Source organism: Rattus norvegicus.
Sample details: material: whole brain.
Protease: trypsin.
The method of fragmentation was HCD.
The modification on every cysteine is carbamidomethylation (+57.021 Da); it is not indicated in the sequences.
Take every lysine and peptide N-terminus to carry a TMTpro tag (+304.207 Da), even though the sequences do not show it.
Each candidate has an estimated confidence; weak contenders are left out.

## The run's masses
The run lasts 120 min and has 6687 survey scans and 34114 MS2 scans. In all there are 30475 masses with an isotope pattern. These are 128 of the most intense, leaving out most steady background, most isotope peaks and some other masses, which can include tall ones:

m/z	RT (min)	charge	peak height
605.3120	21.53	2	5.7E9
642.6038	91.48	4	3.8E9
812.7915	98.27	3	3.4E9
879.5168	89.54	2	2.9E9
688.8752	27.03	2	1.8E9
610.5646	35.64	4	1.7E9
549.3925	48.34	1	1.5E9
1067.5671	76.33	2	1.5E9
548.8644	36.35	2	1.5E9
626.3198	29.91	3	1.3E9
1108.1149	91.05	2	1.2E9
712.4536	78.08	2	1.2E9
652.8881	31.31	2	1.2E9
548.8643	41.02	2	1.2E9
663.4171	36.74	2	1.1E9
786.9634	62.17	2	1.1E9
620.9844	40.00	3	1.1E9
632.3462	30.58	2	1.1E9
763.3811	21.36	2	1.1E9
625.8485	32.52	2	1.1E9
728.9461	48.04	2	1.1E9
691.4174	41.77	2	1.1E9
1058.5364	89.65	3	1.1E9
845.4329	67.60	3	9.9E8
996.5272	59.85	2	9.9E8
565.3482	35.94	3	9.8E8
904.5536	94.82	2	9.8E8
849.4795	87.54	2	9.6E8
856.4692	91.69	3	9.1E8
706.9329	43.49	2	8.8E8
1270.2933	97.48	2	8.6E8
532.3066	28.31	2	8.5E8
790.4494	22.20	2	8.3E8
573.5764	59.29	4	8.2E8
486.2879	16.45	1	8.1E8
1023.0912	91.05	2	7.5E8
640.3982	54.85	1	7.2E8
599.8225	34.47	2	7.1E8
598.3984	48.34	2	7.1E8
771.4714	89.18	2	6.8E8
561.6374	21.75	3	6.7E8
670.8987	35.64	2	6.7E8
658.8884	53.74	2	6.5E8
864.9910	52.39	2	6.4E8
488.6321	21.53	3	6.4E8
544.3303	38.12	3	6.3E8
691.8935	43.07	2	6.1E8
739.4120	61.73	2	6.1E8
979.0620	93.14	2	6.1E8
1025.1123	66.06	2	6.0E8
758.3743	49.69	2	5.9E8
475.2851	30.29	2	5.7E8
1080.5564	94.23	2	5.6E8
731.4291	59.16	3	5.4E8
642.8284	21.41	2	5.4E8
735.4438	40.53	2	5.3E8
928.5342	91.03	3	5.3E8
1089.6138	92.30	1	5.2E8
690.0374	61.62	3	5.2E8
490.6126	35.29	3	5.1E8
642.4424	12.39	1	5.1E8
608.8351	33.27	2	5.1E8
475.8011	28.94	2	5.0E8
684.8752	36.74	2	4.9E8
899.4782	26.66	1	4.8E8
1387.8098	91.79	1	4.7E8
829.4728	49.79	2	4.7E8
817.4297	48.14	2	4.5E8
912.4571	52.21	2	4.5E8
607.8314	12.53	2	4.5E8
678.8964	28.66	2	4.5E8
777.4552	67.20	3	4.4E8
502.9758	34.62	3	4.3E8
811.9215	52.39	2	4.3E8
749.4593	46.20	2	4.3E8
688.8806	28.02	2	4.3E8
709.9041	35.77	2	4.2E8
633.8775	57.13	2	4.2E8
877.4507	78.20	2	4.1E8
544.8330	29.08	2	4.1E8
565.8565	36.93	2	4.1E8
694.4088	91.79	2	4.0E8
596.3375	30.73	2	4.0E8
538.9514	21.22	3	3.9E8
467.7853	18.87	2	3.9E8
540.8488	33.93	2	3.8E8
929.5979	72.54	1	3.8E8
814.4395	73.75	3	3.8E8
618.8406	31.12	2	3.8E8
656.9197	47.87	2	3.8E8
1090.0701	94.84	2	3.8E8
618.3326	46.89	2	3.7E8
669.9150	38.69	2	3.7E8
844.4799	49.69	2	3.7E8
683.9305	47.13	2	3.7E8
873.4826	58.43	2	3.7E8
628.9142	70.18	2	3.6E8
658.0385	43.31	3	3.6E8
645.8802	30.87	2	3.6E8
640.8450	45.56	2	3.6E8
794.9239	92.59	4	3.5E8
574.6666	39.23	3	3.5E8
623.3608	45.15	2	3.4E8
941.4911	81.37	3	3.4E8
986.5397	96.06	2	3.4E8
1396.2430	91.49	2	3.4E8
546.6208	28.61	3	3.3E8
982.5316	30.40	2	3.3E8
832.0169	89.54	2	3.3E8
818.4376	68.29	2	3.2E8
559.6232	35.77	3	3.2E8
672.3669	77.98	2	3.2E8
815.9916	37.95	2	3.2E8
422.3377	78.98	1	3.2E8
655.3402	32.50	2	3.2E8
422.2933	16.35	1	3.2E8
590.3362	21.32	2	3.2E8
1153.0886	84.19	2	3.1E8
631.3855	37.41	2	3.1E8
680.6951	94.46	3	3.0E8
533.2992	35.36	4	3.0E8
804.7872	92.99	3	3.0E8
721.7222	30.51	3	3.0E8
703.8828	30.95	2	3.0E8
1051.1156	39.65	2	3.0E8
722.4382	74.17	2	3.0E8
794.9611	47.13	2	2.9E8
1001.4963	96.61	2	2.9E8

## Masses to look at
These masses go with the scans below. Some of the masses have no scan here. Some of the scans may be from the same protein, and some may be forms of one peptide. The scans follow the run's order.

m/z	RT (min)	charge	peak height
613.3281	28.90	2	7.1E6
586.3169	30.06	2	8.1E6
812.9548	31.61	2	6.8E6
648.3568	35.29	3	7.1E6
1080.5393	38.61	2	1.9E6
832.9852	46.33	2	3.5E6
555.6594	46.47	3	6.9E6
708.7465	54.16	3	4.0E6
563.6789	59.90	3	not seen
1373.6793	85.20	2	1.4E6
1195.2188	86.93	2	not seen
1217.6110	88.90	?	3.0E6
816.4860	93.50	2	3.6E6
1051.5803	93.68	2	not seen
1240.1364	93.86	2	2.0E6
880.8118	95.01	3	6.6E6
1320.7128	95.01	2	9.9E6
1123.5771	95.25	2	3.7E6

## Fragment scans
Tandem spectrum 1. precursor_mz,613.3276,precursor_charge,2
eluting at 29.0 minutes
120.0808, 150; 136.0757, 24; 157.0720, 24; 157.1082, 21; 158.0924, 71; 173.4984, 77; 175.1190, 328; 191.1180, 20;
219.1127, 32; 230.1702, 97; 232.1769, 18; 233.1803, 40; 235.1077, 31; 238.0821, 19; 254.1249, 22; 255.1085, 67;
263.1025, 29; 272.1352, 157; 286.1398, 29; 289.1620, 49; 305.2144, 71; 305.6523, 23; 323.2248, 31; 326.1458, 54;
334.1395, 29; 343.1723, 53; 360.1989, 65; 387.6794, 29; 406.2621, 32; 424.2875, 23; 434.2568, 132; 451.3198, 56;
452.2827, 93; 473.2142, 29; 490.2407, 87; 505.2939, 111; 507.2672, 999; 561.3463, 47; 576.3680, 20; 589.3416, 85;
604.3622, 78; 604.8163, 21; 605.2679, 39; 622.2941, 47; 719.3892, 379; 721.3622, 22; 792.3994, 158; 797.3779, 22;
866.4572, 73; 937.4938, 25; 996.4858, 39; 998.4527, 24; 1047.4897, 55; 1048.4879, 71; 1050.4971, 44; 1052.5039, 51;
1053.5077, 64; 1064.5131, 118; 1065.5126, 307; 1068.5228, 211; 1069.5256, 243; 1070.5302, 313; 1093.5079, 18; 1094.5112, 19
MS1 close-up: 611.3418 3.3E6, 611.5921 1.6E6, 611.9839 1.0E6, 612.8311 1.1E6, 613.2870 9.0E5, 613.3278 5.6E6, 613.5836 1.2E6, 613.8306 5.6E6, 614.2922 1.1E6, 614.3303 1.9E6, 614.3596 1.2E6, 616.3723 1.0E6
Matched peaks:
175.1190  y1
289.1620  y2
360.1989  y3
507.2672  y4
622.2941  y5
721.3622  y6
792.3994  y7
434.2568  b1
505.2939  b2
604.3622  b3
719.3892  b4
866.4572  b5
937.4938  b6
157.1082  y1-H2O
158.0924  y1-NH3
272.1352  y2-NH3
343.1723  y3-NH3
490.2407  y4-NH3
605.2679  y5-NH3
406.2621  a1
576.3680  a3
604.8163  precursor-NH3²⁺
191.1180  internal-FA-CO
219.1127  internal-FA
235.1077  internal-DF-CO
263.1025  internal-DF
286.1398  internal-AVD
334.1395  internal-DFA
120.0808  immonium F
305.2144  intact tag
Candidate: EAVDFANR
Confidence: 99%

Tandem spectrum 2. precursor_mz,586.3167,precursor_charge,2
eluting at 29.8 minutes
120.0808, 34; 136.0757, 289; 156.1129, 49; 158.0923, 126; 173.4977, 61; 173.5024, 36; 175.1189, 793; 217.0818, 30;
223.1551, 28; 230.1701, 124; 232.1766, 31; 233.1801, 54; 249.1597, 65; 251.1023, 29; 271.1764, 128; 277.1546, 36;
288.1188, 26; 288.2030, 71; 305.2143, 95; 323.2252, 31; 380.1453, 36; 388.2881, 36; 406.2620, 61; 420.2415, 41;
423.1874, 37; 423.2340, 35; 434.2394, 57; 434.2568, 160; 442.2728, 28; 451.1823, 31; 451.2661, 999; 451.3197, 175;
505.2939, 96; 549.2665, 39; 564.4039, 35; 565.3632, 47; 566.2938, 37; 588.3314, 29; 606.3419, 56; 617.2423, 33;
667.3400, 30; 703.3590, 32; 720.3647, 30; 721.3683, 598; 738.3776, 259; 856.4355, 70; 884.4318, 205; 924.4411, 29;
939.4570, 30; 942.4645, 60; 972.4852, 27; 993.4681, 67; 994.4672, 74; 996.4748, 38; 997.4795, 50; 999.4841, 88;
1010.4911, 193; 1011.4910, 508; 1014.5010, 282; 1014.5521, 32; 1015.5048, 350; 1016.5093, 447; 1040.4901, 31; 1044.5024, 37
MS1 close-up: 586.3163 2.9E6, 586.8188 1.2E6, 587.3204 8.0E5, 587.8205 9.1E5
Matched peaks:
175.1189  y1
288.2030  y2
451.2661  y3
566.2938  y4
667.3400  y5
738.3776  y6
434.2568  b1
505.2939  b2
606.3419  b3
721.3683  b4
884.4318  b5
158.0923  y1-NH3
271.1764  y2-NH3
434.2394  y3-NH3
549.2665  y4-NH3
720.3647  y6-H2O
588.3314  b3-H2O
703.3590  b4-H2O
406.2620  a1
856.4355  a5
217.0818  internal-TD
249.1597  internal-YL-CO
277.1546  internal-YL
288.1188  internal-ATD
380.1453  internal-TDY
451.1823  internal-ATDY
136.0757  immonium Y
305.2143  intact tag
Candidate: EATDYLR
Confidence: 99%

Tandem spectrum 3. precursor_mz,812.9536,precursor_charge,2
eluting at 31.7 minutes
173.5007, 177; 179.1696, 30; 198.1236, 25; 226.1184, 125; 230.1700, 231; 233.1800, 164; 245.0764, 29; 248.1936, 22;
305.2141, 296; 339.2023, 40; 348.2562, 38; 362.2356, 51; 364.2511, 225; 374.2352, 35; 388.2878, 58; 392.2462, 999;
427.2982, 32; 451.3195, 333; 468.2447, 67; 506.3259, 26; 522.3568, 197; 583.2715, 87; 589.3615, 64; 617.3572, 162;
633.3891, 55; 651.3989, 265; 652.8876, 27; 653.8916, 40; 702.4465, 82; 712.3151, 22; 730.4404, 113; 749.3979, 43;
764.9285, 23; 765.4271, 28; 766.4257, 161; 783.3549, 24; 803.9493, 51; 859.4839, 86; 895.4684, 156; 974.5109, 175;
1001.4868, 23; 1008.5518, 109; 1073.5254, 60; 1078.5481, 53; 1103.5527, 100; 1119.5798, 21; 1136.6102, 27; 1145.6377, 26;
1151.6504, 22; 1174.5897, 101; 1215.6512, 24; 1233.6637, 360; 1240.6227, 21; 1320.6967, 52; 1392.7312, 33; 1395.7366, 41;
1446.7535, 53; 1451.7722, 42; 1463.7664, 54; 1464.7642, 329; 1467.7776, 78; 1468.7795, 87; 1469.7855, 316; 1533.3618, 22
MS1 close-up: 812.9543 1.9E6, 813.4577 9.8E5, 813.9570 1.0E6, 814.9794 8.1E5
Matched peaks:
451.3195  y1
522.3568  y2
651.3989  y3
766.4257  y4
895.4684  y5
1008.5518  y6
1136.6102  y7
1233.6637  y8
392.2462  b1
617.3572  b3
730.4404  b4
859.4839  b5
974.5109  b6
1103.5527  b7
1174.5897  b8
633.3891  y3-H2O
749.3979  y4-NH3
1119.5798  y7-NH3
1215.6512  y8-H2O
364.2511  a1
589.3615  a3
702.4465  a4
803.9493  precursor-H2O²⁺
198.1236  internal-PQ-CO
226.1184  internal-PQ
245.0764  internal-ED
339.2023  internal-PQL
468.2447  internal-PQLE
583.2715  internal-PQLED
712.3151  internal-PQLEDE
305.2141  intact tag
Candidate: SPQLEDEAK
Confidence: 99%

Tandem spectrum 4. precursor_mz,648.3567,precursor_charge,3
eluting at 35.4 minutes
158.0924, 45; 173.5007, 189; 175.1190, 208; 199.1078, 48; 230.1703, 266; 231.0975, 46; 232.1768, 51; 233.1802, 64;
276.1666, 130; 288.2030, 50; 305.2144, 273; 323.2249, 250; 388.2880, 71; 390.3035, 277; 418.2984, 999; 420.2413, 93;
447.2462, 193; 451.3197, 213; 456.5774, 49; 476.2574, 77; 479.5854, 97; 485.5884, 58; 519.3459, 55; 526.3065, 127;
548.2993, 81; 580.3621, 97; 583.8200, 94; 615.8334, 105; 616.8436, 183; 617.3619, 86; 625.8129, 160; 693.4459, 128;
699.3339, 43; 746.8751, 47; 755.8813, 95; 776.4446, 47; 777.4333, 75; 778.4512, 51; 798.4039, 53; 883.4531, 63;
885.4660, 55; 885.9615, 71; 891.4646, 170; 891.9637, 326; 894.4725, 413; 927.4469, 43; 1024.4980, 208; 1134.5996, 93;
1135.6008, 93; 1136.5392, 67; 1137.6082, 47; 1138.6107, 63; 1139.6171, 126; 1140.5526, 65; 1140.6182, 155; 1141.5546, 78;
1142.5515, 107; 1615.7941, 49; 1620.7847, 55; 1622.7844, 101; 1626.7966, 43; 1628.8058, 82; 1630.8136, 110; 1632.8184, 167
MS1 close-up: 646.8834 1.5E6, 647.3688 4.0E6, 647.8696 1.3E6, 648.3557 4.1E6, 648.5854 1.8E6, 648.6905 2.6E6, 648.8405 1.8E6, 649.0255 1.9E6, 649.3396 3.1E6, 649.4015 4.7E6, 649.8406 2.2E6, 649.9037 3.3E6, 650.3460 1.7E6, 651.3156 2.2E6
Matched peaks:
451.3197  y1
580.3621  y2
693.4459  y3
526.3065  y6²⁺
583.8200  y7²⁺
418.2984  b1
519.3459  b2
777.4333  b4
1135.6008  b7
625.8129  b8²⁺
746.8751  b10²⁺
390.3035  a1
305.2144  intact tag
Candidate: LTEEDRSDLEK
Confidence: 99%

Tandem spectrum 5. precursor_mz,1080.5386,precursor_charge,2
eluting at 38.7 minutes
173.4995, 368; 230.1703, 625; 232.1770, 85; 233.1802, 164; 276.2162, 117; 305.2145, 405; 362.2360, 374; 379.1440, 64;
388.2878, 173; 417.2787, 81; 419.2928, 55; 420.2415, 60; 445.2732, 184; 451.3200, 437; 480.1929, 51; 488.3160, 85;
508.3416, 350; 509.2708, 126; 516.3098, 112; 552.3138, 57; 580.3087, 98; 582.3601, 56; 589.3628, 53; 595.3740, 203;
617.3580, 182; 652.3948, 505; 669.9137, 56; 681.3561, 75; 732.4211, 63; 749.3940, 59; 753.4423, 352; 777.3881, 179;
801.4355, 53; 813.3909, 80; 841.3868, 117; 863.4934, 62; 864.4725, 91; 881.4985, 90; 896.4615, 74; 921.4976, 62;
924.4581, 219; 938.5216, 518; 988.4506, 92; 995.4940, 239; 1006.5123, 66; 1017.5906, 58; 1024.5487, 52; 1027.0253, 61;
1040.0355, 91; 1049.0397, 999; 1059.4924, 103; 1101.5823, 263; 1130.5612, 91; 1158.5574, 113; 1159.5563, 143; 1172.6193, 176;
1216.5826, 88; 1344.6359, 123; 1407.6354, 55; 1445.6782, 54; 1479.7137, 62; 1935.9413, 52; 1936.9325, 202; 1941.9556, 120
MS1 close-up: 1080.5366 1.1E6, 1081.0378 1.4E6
Matched peaks:
451.3200  y1
508.3416  y2
595.3740  y3
652.3948  y4
753.4423  y5
881.4985  y6
938.5216  y7
1101.5823  y8
1172.6193  y9
1479.7137  y11
362.2360  b1
509.2708  b2
580.3087  b3
681.3561  b4
841.3868  b5
988.4506  b6
1059.4924  b7
1407.6354  b10
863.4934  y6-H2O
864.4725  y6-NH3
921.4976  y7-NH3
445.2732  b2-CH4SO
516.3098  b3-CH4SO
617.3580  b4-CH4SO
777.3881  b5-CH4SO
924.4581  b6-CH4SO
995.4940  b7-CH4SO
1158.5574  b8-CH4SO
552.3138  a3
813.3909  a5
379.1440  internal-CFA
480.1929  internal-ATCF
305.2145  intact tag
1159.5563  b8-CH4SO 13C
Candidate: GM[Oxidation]ATCFAYGQTGSGK
Confidence: 99%

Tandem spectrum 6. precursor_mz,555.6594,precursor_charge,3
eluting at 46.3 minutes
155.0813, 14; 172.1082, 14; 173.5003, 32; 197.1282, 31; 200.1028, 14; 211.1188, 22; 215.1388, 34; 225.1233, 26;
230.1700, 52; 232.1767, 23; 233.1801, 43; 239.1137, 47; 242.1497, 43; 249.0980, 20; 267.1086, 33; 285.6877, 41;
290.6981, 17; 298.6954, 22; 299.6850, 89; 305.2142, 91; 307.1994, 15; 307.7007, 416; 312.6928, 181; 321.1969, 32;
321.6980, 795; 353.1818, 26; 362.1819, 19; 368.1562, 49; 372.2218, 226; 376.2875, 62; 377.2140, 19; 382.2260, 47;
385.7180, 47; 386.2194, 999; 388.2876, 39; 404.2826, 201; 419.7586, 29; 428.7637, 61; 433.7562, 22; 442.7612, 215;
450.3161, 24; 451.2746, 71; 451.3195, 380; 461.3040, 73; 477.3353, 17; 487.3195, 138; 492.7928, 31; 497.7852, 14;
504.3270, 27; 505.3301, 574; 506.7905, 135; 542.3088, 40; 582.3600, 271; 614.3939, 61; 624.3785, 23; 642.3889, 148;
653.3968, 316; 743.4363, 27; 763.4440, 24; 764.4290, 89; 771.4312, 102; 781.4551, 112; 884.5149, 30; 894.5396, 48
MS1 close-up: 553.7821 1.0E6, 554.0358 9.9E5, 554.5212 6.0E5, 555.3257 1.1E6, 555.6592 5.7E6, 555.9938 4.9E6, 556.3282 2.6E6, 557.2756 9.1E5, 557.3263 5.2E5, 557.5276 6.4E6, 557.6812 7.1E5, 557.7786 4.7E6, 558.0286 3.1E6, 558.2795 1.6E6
Matched peaks:
451.3195  y1
582.3600  y2
653.3968  y3
781.4551  y4
894.5396  y5
404.2826  b1
505.3301  b2
642.3889  b3
321.6980  b3²⁺
771.4312  b4
386.2194  b4²⁺
884.5149  b5
442.7612  b5²⁺
506.7905  b6²⁺
542.3088  b7²⁺
763.4440  y4-H2O
764.4290  y4-NH3
487.3195  b2-H2O
624.3785  b3-H2O
312.6928  b3-H2O²⁺
377.2140  b4-H2O²⁺
433.7562  b5-H2O²⁺
497.7852  b6-H2O²⁺
376.2875  a1
477.3353  a2
614.3939  a3
743.4363  a4
172.1082  internal-QA-CO
200.1028  internal-QA
211.1188  internal-TH-CO
239.1137  internal-TH
242.1497  internal-LQ
249.0980  internal-HE-H2O
267.1086  internal-HE
368.1562  internal-THE
305.2142  intact tag
Candidate: VTHELQAMK
Confidence: 99%

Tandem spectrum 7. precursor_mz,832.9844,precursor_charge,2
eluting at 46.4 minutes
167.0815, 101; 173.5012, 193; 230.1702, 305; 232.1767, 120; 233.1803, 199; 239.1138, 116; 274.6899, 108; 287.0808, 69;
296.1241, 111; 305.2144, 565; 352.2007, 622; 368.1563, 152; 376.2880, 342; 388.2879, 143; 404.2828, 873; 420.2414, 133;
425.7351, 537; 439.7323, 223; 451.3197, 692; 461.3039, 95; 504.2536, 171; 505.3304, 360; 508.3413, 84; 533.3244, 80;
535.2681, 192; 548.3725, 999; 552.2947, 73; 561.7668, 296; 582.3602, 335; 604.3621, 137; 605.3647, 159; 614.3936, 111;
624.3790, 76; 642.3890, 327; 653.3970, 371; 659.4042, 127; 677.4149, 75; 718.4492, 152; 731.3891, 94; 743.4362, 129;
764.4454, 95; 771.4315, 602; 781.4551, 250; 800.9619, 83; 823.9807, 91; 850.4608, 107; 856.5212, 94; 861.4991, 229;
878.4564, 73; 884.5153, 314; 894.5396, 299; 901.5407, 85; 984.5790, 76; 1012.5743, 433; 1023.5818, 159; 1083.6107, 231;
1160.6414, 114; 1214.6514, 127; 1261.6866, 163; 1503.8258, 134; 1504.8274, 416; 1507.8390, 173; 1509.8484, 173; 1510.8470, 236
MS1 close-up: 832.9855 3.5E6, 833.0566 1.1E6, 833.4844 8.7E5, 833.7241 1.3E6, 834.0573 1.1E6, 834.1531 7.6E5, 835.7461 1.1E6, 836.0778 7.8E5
The same neutral mass as scan 6, in a different charge state and at about the same time. Recurring here: that scan's b3, b4, b5, y1, y2, y3, y4 and y5.
Matched peaks:
451.3197  y1
582.3602  y2
653.3970  y3
781.4551  y4
894.5396  y5
1023.5818  y6
1160.6414  y7
1261.6866  y8
404.2828  b1
505.3304  b2
642.3890  b3
771.4315  b4
884.5153  b5
1012.5743  b6
1083.6107  b7
1214.6514  b8
624.3790  b3-H2O
376.2880  a1
614.3936  a3
743.4362  a4
856.5212  a5
984.5790  a6
823.9807  precursor-H2O²⁺
239.1138  internal-TH
368.1563  internal-THE
305.2144  intact tag
Candidate: VTHELQAMK
Confidence: 99%

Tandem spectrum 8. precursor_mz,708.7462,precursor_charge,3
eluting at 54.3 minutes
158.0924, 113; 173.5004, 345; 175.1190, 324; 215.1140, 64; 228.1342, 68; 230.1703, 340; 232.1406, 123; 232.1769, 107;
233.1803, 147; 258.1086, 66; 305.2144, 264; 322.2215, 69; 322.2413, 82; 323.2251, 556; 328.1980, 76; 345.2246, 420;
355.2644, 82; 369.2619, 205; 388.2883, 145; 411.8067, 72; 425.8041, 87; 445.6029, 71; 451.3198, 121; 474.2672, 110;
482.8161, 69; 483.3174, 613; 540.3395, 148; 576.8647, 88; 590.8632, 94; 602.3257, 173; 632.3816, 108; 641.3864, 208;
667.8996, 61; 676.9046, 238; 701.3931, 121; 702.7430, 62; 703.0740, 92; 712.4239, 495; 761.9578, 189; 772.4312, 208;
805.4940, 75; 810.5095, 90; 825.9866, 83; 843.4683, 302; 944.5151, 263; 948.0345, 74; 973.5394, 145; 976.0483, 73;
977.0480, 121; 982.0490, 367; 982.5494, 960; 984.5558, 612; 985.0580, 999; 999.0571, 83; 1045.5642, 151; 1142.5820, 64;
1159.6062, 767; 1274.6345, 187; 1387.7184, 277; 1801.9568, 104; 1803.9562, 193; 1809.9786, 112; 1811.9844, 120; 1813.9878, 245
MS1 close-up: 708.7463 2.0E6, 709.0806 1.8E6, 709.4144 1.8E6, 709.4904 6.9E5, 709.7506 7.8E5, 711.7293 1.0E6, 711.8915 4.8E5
Matched peaks:
175.1190  y1
232.1406  y2
345.2246  y3
474.2672  y4
602.3257  y5
701.3931  y6
772.4312  y7
843.4683  y8
944.5151  y9
1045.5642  y10
1159.6062  y11
1274.6345  y12
1387.7184  y13
369.2619  b1²⁺
425.8041  b2²⁺
483.3174  b3²⁺
540.3395  b4²⁺
590.8632  b5²⁺
641.3864  b6²⁺
676.9046  b7²⁺
712.4239  b8²⁺
761.9578  b9²⁺
825.9866  b10²⁺
158.0924  y1-NH3
215.1140  y2-NH3
328.1980  y3-NH3
1142.5820  y11-NH3
632.3816  b6-H2O²⁺
667.8996  b7-H2O²⁺
702.7430  precursor-H2O³⁺
703.0740  precursor-NH3³⁺
228.1342  internal-VQ
258.1086  internal-QE
305.2144  intact tag
Candidate: KLDNTTAAVQELGR
Confidence: 99%

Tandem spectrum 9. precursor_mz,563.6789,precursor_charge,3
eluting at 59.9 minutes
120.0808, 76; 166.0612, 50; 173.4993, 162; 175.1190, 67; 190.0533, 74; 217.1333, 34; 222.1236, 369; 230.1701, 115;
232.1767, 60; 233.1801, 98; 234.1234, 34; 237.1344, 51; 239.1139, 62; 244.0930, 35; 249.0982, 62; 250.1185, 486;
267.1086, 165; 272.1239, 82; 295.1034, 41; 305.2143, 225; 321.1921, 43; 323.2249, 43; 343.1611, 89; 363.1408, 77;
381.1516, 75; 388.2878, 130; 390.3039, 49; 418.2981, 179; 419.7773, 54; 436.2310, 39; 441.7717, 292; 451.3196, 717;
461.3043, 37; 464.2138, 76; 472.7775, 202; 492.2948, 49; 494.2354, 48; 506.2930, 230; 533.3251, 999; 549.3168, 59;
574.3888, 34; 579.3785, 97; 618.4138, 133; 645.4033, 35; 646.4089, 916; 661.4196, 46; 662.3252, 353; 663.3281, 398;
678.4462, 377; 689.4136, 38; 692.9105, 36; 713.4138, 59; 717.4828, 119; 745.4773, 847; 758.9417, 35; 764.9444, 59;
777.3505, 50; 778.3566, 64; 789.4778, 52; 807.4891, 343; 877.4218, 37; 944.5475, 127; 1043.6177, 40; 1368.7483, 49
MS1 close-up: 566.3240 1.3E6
Matched peaks:
451.3196  y1
678.4462  y3
807.4891  y4
944.5475  y5
472.7775  y5²⁺
1043.6177  y6
418.2981  b1
533.3251  b2
646.4089  b3
745.4773  b4
441.7717  b5²⁺
506.2930  b6²⁺
661.4196  y3-NH3
789.4778  y4-H2O
390.3039  a1
618.4138  a3
717.4828  a4
237.1344  internal-VH
239.1139  internal-HE-CO
244.0930  internal-EN
249.0982  internal-HE-H2O
267.1086  internal-HE
363.1408  internal-HEN-H2O
381.1516  internal-HEN
494.2354  internal-HENL
305.2143  intact tag
Candidate: LDIVHENLK
Confidence: 99%

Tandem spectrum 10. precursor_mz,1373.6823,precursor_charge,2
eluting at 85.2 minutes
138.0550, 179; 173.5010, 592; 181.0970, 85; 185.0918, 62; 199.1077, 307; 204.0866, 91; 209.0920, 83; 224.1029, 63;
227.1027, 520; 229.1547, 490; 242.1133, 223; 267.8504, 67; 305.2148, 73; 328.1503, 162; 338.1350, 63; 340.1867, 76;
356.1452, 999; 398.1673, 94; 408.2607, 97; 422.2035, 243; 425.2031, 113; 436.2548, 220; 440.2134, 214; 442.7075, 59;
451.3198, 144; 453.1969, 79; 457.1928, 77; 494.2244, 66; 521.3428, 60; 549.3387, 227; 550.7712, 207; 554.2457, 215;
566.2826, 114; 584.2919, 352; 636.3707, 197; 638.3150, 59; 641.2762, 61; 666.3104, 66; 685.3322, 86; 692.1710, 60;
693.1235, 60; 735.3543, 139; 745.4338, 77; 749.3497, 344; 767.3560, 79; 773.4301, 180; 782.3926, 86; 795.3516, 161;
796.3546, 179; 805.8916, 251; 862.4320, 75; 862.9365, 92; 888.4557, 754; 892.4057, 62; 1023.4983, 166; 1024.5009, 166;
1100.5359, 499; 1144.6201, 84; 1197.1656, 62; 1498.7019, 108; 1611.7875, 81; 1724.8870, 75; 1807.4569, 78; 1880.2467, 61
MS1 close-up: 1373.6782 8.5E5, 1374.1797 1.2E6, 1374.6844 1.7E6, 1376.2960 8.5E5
Matched peaks:
229.1547  y2
584.2919  y5
782.3926  y7
1023.4983  y10
436.2548  b1
549.3387  b2
636.3707  b3
773.4301  b4
888.4557  b5
1100.5359  b7
749.3497  b11²⁺
805.8916  b12²⁺
862.4320  b13²⁺
340.1867  y3-H2O
566.2826  y5-H2O
408.2607  a1
521.3428  a2
745.4338  a4
224.1029  internal-PGS-H2O
242.1133  internal-PGS
328.1503  internal-TPE
338.1350  internal-PEE-H2O
356.1452  internal-PEE
398.1673  internal-PNGE
425.2031  internal-PTPE
440.2134  internal-PGSPT
453.1969  internal-PEEP
457.1928  internal-TPEE
554.2457  internal-PTPEE
305.2148  intact tag
862.9365  b13²⁺ 13C
1024.5009  y10 13C
Candidate: MLSHDPDPNGELLPGSPTPEEPI
Confidence: 99%

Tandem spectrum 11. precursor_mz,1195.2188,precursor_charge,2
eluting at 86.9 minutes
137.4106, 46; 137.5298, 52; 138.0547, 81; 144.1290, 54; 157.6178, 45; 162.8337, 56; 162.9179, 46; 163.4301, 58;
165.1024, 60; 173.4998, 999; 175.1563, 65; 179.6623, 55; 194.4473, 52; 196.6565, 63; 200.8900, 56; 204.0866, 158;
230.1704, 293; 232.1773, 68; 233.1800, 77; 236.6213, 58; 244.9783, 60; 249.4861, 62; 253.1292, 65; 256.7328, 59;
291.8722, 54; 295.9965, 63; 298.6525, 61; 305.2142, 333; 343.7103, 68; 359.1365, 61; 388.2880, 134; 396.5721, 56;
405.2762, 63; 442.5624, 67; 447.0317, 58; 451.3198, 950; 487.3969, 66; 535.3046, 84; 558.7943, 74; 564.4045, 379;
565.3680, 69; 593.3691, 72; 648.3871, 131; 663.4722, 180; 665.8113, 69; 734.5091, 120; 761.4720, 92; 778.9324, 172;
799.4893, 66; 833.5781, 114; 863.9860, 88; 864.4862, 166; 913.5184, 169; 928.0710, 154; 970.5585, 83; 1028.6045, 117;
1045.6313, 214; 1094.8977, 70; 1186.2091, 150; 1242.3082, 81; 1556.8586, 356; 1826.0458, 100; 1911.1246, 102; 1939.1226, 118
Matched peaks:
451.3198  y1
564.4045  y2
663.4722  y3
734.5091  y4
833.5781  y5
928.0710  y14²⁺
535.3046  b2
648.3871  b3
761.4720  b4
1045.6313  b6
1556.8586  b11
778.9324  b11²⁺
863.9860  b13²⁺
1826.0458  b14
913.5184  b14²⁺
1939.1226  b15
1028.6045  b6-NH3
1911.1246  a15
1186.2091  precursor-H2O²⁺
305.2142  intact tag
864.4862  b13²⁺ 13C
Candidate: TELLQRPGIEDVAVLK
Confidence: 99%

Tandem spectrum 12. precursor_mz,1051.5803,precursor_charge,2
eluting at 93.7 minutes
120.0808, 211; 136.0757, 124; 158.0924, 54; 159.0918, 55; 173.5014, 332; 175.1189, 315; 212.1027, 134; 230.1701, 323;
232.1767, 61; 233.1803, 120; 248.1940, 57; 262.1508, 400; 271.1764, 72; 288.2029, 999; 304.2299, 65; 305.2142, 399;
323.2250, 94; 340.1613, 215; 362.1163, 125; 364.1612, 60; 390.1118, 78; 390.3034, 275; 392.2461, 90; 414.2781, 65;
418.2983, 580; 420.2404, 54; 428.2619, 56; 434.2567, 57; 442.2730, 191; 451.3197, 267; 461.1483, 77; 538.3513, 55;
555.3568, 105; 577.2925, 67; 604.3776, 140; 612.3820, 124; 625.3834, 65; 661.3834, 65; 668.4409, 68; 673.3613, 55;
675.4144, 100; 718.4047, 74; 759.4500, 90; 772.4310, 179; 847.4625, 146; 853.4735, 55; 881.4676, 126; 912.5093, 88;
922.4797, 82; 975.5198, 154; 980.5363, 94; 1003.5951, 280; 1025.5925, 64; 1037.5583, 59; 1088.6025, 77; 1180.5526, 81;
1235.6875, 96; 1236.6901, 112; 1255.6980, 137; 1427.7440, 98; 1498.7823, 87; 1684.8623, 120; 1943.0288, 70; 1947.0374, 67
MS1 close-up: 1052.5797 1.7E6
Matched peaks:
175.1189  y1
288.2029  y2
673.3613  y6
772.4310  y7
1255.6980  y11
1427.7440  y13
1498.7823  y14
1684.8623  y15
418.2983  b1
604.3776  b2
675.4144  b3
847.4625  b5
975.5198  b6
1088.6025  b7
158.0924  y1-NH3
271.1764  y2-NH3
390.3034  a1
159.0918  immonium W
305.2142  intact tag
Candidate: LWAGDQILEVNGVDLR
Confidence: 99%

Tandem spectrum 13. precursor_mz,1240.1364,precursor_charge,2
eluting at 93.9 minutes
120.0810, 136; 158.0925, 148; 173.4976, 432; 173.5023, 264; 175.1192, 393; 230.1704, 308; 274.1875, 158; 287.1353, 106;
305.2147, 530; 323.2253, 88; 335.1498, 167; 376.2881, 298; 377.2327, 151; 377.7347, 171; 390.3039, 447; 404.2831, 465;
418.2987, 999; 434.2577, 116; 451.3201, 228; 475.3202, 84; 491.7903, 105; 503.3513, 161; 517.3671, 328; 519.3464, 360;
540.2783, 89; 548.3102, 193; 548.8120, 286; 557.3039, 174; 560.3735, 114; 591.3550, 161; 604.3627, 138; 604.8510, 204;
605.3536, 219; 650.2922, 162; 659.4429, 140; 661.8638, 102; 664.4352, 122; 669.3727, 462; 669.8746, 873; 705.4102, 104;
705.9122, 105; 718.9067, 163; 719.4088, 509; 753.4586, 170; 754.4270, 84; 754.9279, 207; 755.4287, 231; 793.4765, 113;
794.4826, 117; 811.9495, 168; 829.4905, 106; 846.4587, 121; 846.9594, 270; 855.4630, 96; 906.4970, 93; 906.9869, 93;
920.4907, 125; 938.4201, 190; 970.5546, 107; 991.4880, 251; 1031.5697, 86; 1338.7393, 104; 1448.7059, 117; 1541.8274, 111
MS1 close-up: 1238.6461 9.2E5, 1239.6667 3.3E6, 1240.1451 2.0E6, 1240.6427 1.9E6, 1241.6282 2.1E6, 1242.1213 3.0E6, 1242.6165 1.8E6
Matched peaks:
175.1192  y1
335.1498  y2
650.2922  y5
991.4880  y8
1448.7059  y13
404.2831  b1
503.3513  b2
560.3735  b3
659.4429  b4
1031.5697  b7
158.0925  y1-NH3
376.2881  a1
305.2147  intact tag
Candidate: VVGVQEDGSVVDVLESVECR
Confidence: 90%

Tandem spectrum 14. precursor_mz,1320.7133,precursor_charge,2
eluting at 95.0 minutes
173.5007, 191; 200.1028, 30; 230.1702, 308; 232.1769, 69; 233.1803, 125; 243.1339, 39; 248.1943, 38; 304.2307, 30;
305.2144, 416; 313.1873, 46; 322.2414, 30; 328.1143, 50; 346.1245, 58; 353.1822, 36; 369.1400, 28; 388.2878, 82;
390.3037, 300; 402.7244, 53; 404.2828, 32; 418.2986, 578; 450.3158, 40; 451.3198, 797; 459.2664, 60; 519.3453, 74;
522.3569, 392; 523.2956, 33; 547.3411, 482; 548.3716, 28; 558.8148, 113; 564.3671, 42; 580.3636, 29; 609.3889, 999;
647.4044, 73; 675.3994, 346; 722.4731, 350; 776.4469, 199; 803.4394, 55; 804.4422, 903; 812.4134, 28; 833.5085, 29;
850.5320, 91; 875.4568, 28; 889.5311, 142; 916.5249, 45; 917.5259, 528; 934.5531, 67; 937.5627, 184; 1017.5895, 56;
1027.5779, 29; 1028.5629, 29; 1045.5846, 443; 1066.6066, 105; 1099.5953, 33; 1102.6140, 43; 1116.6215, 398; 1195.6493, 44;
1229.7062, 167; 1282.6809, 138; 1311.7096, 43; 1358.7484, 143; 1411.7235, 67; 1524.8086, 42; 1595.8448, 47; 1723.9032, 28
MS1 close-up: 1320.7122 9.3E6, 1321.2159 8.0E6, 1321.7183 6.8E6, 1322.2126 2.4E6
Matched peaks:
451.3198  y1
522.3569  y2
609.3889  y3
722.4731  y4
850.5320  y5
937.5627  y6
1066.6066  y7
1195.6493  y8
1282.6809  y9
1411.7235  y10
1524.8086  y11
1595.8448  y12
1723.9032  y13
418.2986  b1
547.3411  b2
675.3994  b3
804.4422  b4
917.5259  b5
1045.5846  b6
1116.6215  b7
1229.7062  b8
1358.7484  b9
833.5085  y5-NH3
1027.5779  b6-H2O
1028.5629  b6-NH3
1099.5953  b7-NH3
390.3037  a1
519.3453  a2
647.4044  a3
776.4469  a4
889.5311  a5
1017.5895  a6
1311.7096  precursor-H2O²⁺
200.1028  internal-QA
243.1339  internal-EI
313.1873  internal-IQA
328.1143  internal-ESE-H2O
346.1245  internal-ESE
305.2144  intact tag
Candidate: LEQEIQALESEESQISAK
Confidence: 99%

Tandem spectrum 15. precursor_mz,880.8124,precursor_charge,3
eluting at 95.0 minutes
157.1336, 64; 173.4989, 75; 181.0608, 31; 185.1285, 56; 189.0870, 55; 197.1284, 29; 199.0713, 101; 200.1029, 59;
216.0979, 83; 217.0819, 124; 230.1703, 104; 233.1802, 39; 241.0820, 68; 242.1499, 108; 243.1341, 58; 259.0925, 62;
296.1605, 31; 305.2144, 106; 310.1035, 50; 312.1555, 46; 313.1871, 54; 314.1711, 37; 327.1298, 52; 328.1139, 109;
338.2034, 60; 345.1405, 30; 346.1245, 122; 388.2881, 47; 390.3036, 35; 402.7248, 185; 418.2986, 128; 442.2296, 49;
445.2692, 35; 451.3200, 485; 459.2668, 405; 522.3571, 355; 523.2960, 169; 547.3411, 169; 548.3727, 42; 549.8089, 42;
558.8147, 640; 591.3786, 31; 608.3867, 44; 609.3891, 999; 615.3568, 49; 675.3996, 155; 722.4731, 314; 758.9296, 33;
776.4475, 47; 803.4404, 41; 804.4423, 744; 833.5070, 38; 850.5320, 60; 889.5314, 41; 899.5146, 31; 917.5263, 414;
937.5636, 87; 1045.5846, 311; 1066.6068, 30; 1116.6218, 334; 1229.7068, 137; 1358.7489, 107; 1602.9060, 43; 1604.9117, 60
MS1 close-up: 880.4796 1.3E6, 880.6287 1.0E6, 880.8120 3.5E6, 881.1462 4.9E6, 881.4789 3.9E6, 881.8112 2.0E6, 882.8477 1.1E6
Same neutral mass as scan 14, in a different charge state and at about the same time. Shared peaks include scan 14's b9, y1, y2, y3, y4, y5, y6 and y7.
Matched peaks:
451.3200  y1
522.3571  y2
609.3891  y3
722.4731  y4
850.5320  y5
937.5636  y6
1066.6068  y7
418.2986  b1
547.3411  b2
675.3996  b3
804.4423  b4
917.5263  b5
1045.5846  b6
1116.6218  b7
1229.7068  b8
1358.7489  b9
591.3786  y3-H2O
833.5070  y5-NH3
899.5146  b5-H2O
390.3036  a1
776.4475  a4
889.5314  a5
157.1336  internal-AL-CO
185.1285  internal-AL
189.0870  internal-ES-CO
199.0713  internal-ES-H2O
200.1029  internal-QA
216.0979  internal-SQ
217.0819  internal-ES
241.0820  internal-EE-H2O
242.1499  internal-IQ
243.1341  internal-EI
259.0925  internal-EE
296.1605  internal-ALE-H2O
313.1871  internal-IQA
314.1711  internal-ALE
327.1298  internal-ESQ-H2O
328.1139  internal-ESE-H2O
345.1405  internal-ESQ
346.1245  internal-ESE
442.2296  internal-EIQA
305.2144  intact tag
Candidate: LEQEIQALESEESQISAK
Confidence: 99%

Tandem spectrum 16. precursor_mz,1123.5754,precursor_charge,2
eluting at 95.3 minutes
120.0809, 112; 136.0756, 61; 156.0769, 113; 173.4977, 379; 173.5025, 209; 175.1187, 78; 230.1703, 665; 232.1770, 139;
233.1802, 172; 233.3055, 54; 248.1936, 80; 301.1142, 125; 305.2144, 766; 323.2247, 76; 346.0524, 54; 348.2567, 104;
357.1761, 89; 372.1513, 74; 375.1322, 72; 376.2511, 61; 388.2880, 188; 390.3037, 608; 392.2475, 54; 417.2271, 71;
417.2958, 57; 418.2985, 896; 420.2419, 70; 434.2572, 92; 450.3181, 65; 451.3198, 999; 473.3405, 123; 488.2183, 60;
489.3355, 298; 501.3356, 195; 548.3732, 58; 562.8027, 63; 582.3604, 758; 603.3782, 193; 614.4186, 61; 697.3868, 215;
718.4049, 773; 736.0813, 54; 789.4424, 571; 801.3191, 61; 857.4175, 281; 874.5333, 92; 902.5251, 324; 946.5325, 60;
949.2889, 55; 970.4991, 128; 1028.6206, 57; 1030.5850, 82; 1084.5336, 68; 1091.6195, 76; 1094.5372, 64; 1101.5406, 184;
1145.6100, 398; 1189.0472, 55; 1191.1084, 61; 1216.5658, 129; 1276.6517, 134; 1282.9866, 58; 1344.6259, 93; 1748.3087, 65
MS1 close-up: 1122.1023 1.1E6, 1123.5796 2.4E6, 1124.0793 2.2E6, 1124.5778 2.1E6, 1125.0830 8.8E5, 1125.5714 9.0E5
Matched peaks:
451.3198  y1
582.3604  y2
697.3868  y3
857.4175  y4
970.4991  y5
1101.5406  y6
1216.5658  y7
1344.6259  y8
418.2985  b1
489.3355  b2
603.3782  b3
718.4049  b4
789.4424  b5
902.5251  b6
1030.5850  b7
1145.6100  b8
1276.6517  b9
390.3037  a1
874.5333  a6
301.1142  internal-AND
357.1761  internal-IQD
372.1513  internal-ANDA
375.1322  internal-QDM
488.2183  internal-IQDM
305.2144  intact tag
Candidate: IANDAIQDMLCDMK
Confidence: 99%

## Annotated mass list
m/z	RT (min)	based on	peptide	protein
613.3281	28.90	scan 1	EAVDFANR	Dst
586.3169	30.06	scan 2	EATDYLR	Dst
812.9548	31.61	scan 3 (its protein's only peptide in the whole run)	SPQLEDEAK	Penk (rests on one peptide)
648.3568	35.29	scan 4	LTEEDRSDLEK	Dst
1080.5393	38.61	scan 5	GM[Oxidation]ATCFAYGQTGSGK	Kif2a (or a close relative)
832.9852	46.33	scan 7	VTHELQAMK	Psmc3
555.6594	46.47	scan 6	VTHELQAMK	Psmc3
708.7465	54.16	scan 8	KLDNTTAAVQELGR	Eea1
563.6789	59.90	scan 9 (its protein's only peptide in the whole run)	LDIVHENLK	Cdk17 (rests on one peptide)
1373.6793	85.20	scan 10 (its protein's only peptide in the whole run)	MLSHDPDPNGELLPGSPTPEEPI	SLC16A2 (rests on one peptide)
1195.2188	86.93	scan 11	TELLQRPGIEDVAVLK	Eea1
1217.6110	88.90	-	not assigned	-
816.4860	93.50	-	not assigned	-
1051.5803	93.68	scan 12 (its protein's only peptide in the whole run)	LWAGDQILEVNGVDLR	Patj (rests on one peptide)
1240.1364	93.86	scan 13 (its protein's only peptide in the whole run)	VVGVQEDGSVVDVLESVECR	Tmem132b (rests on one peptide)
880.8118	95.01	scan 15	LEQEIQALESEESQISAK	Pakap
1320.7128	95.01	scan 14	LEQEIQALESEESQISAK	Pakap
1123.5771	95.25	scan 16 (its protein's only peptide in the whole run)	IANDAIQDMLCDMK	Afm (rests on one peptide)

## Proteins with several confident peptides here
- Scans 1, 2 and 4: 3 peptides of Dystonin (Dst, A0A8I5ZQD4). These scans cover residues 994-1000, 1124-1131 and 1683-1693 of its 7701 residues.
- Scans 8 and 11: 2 peptides of Early endosome antigen 1 (Eea1, A0A8I6AIN6). These scans cover residues 359-374 and 1466-1479 of its 1558 residues.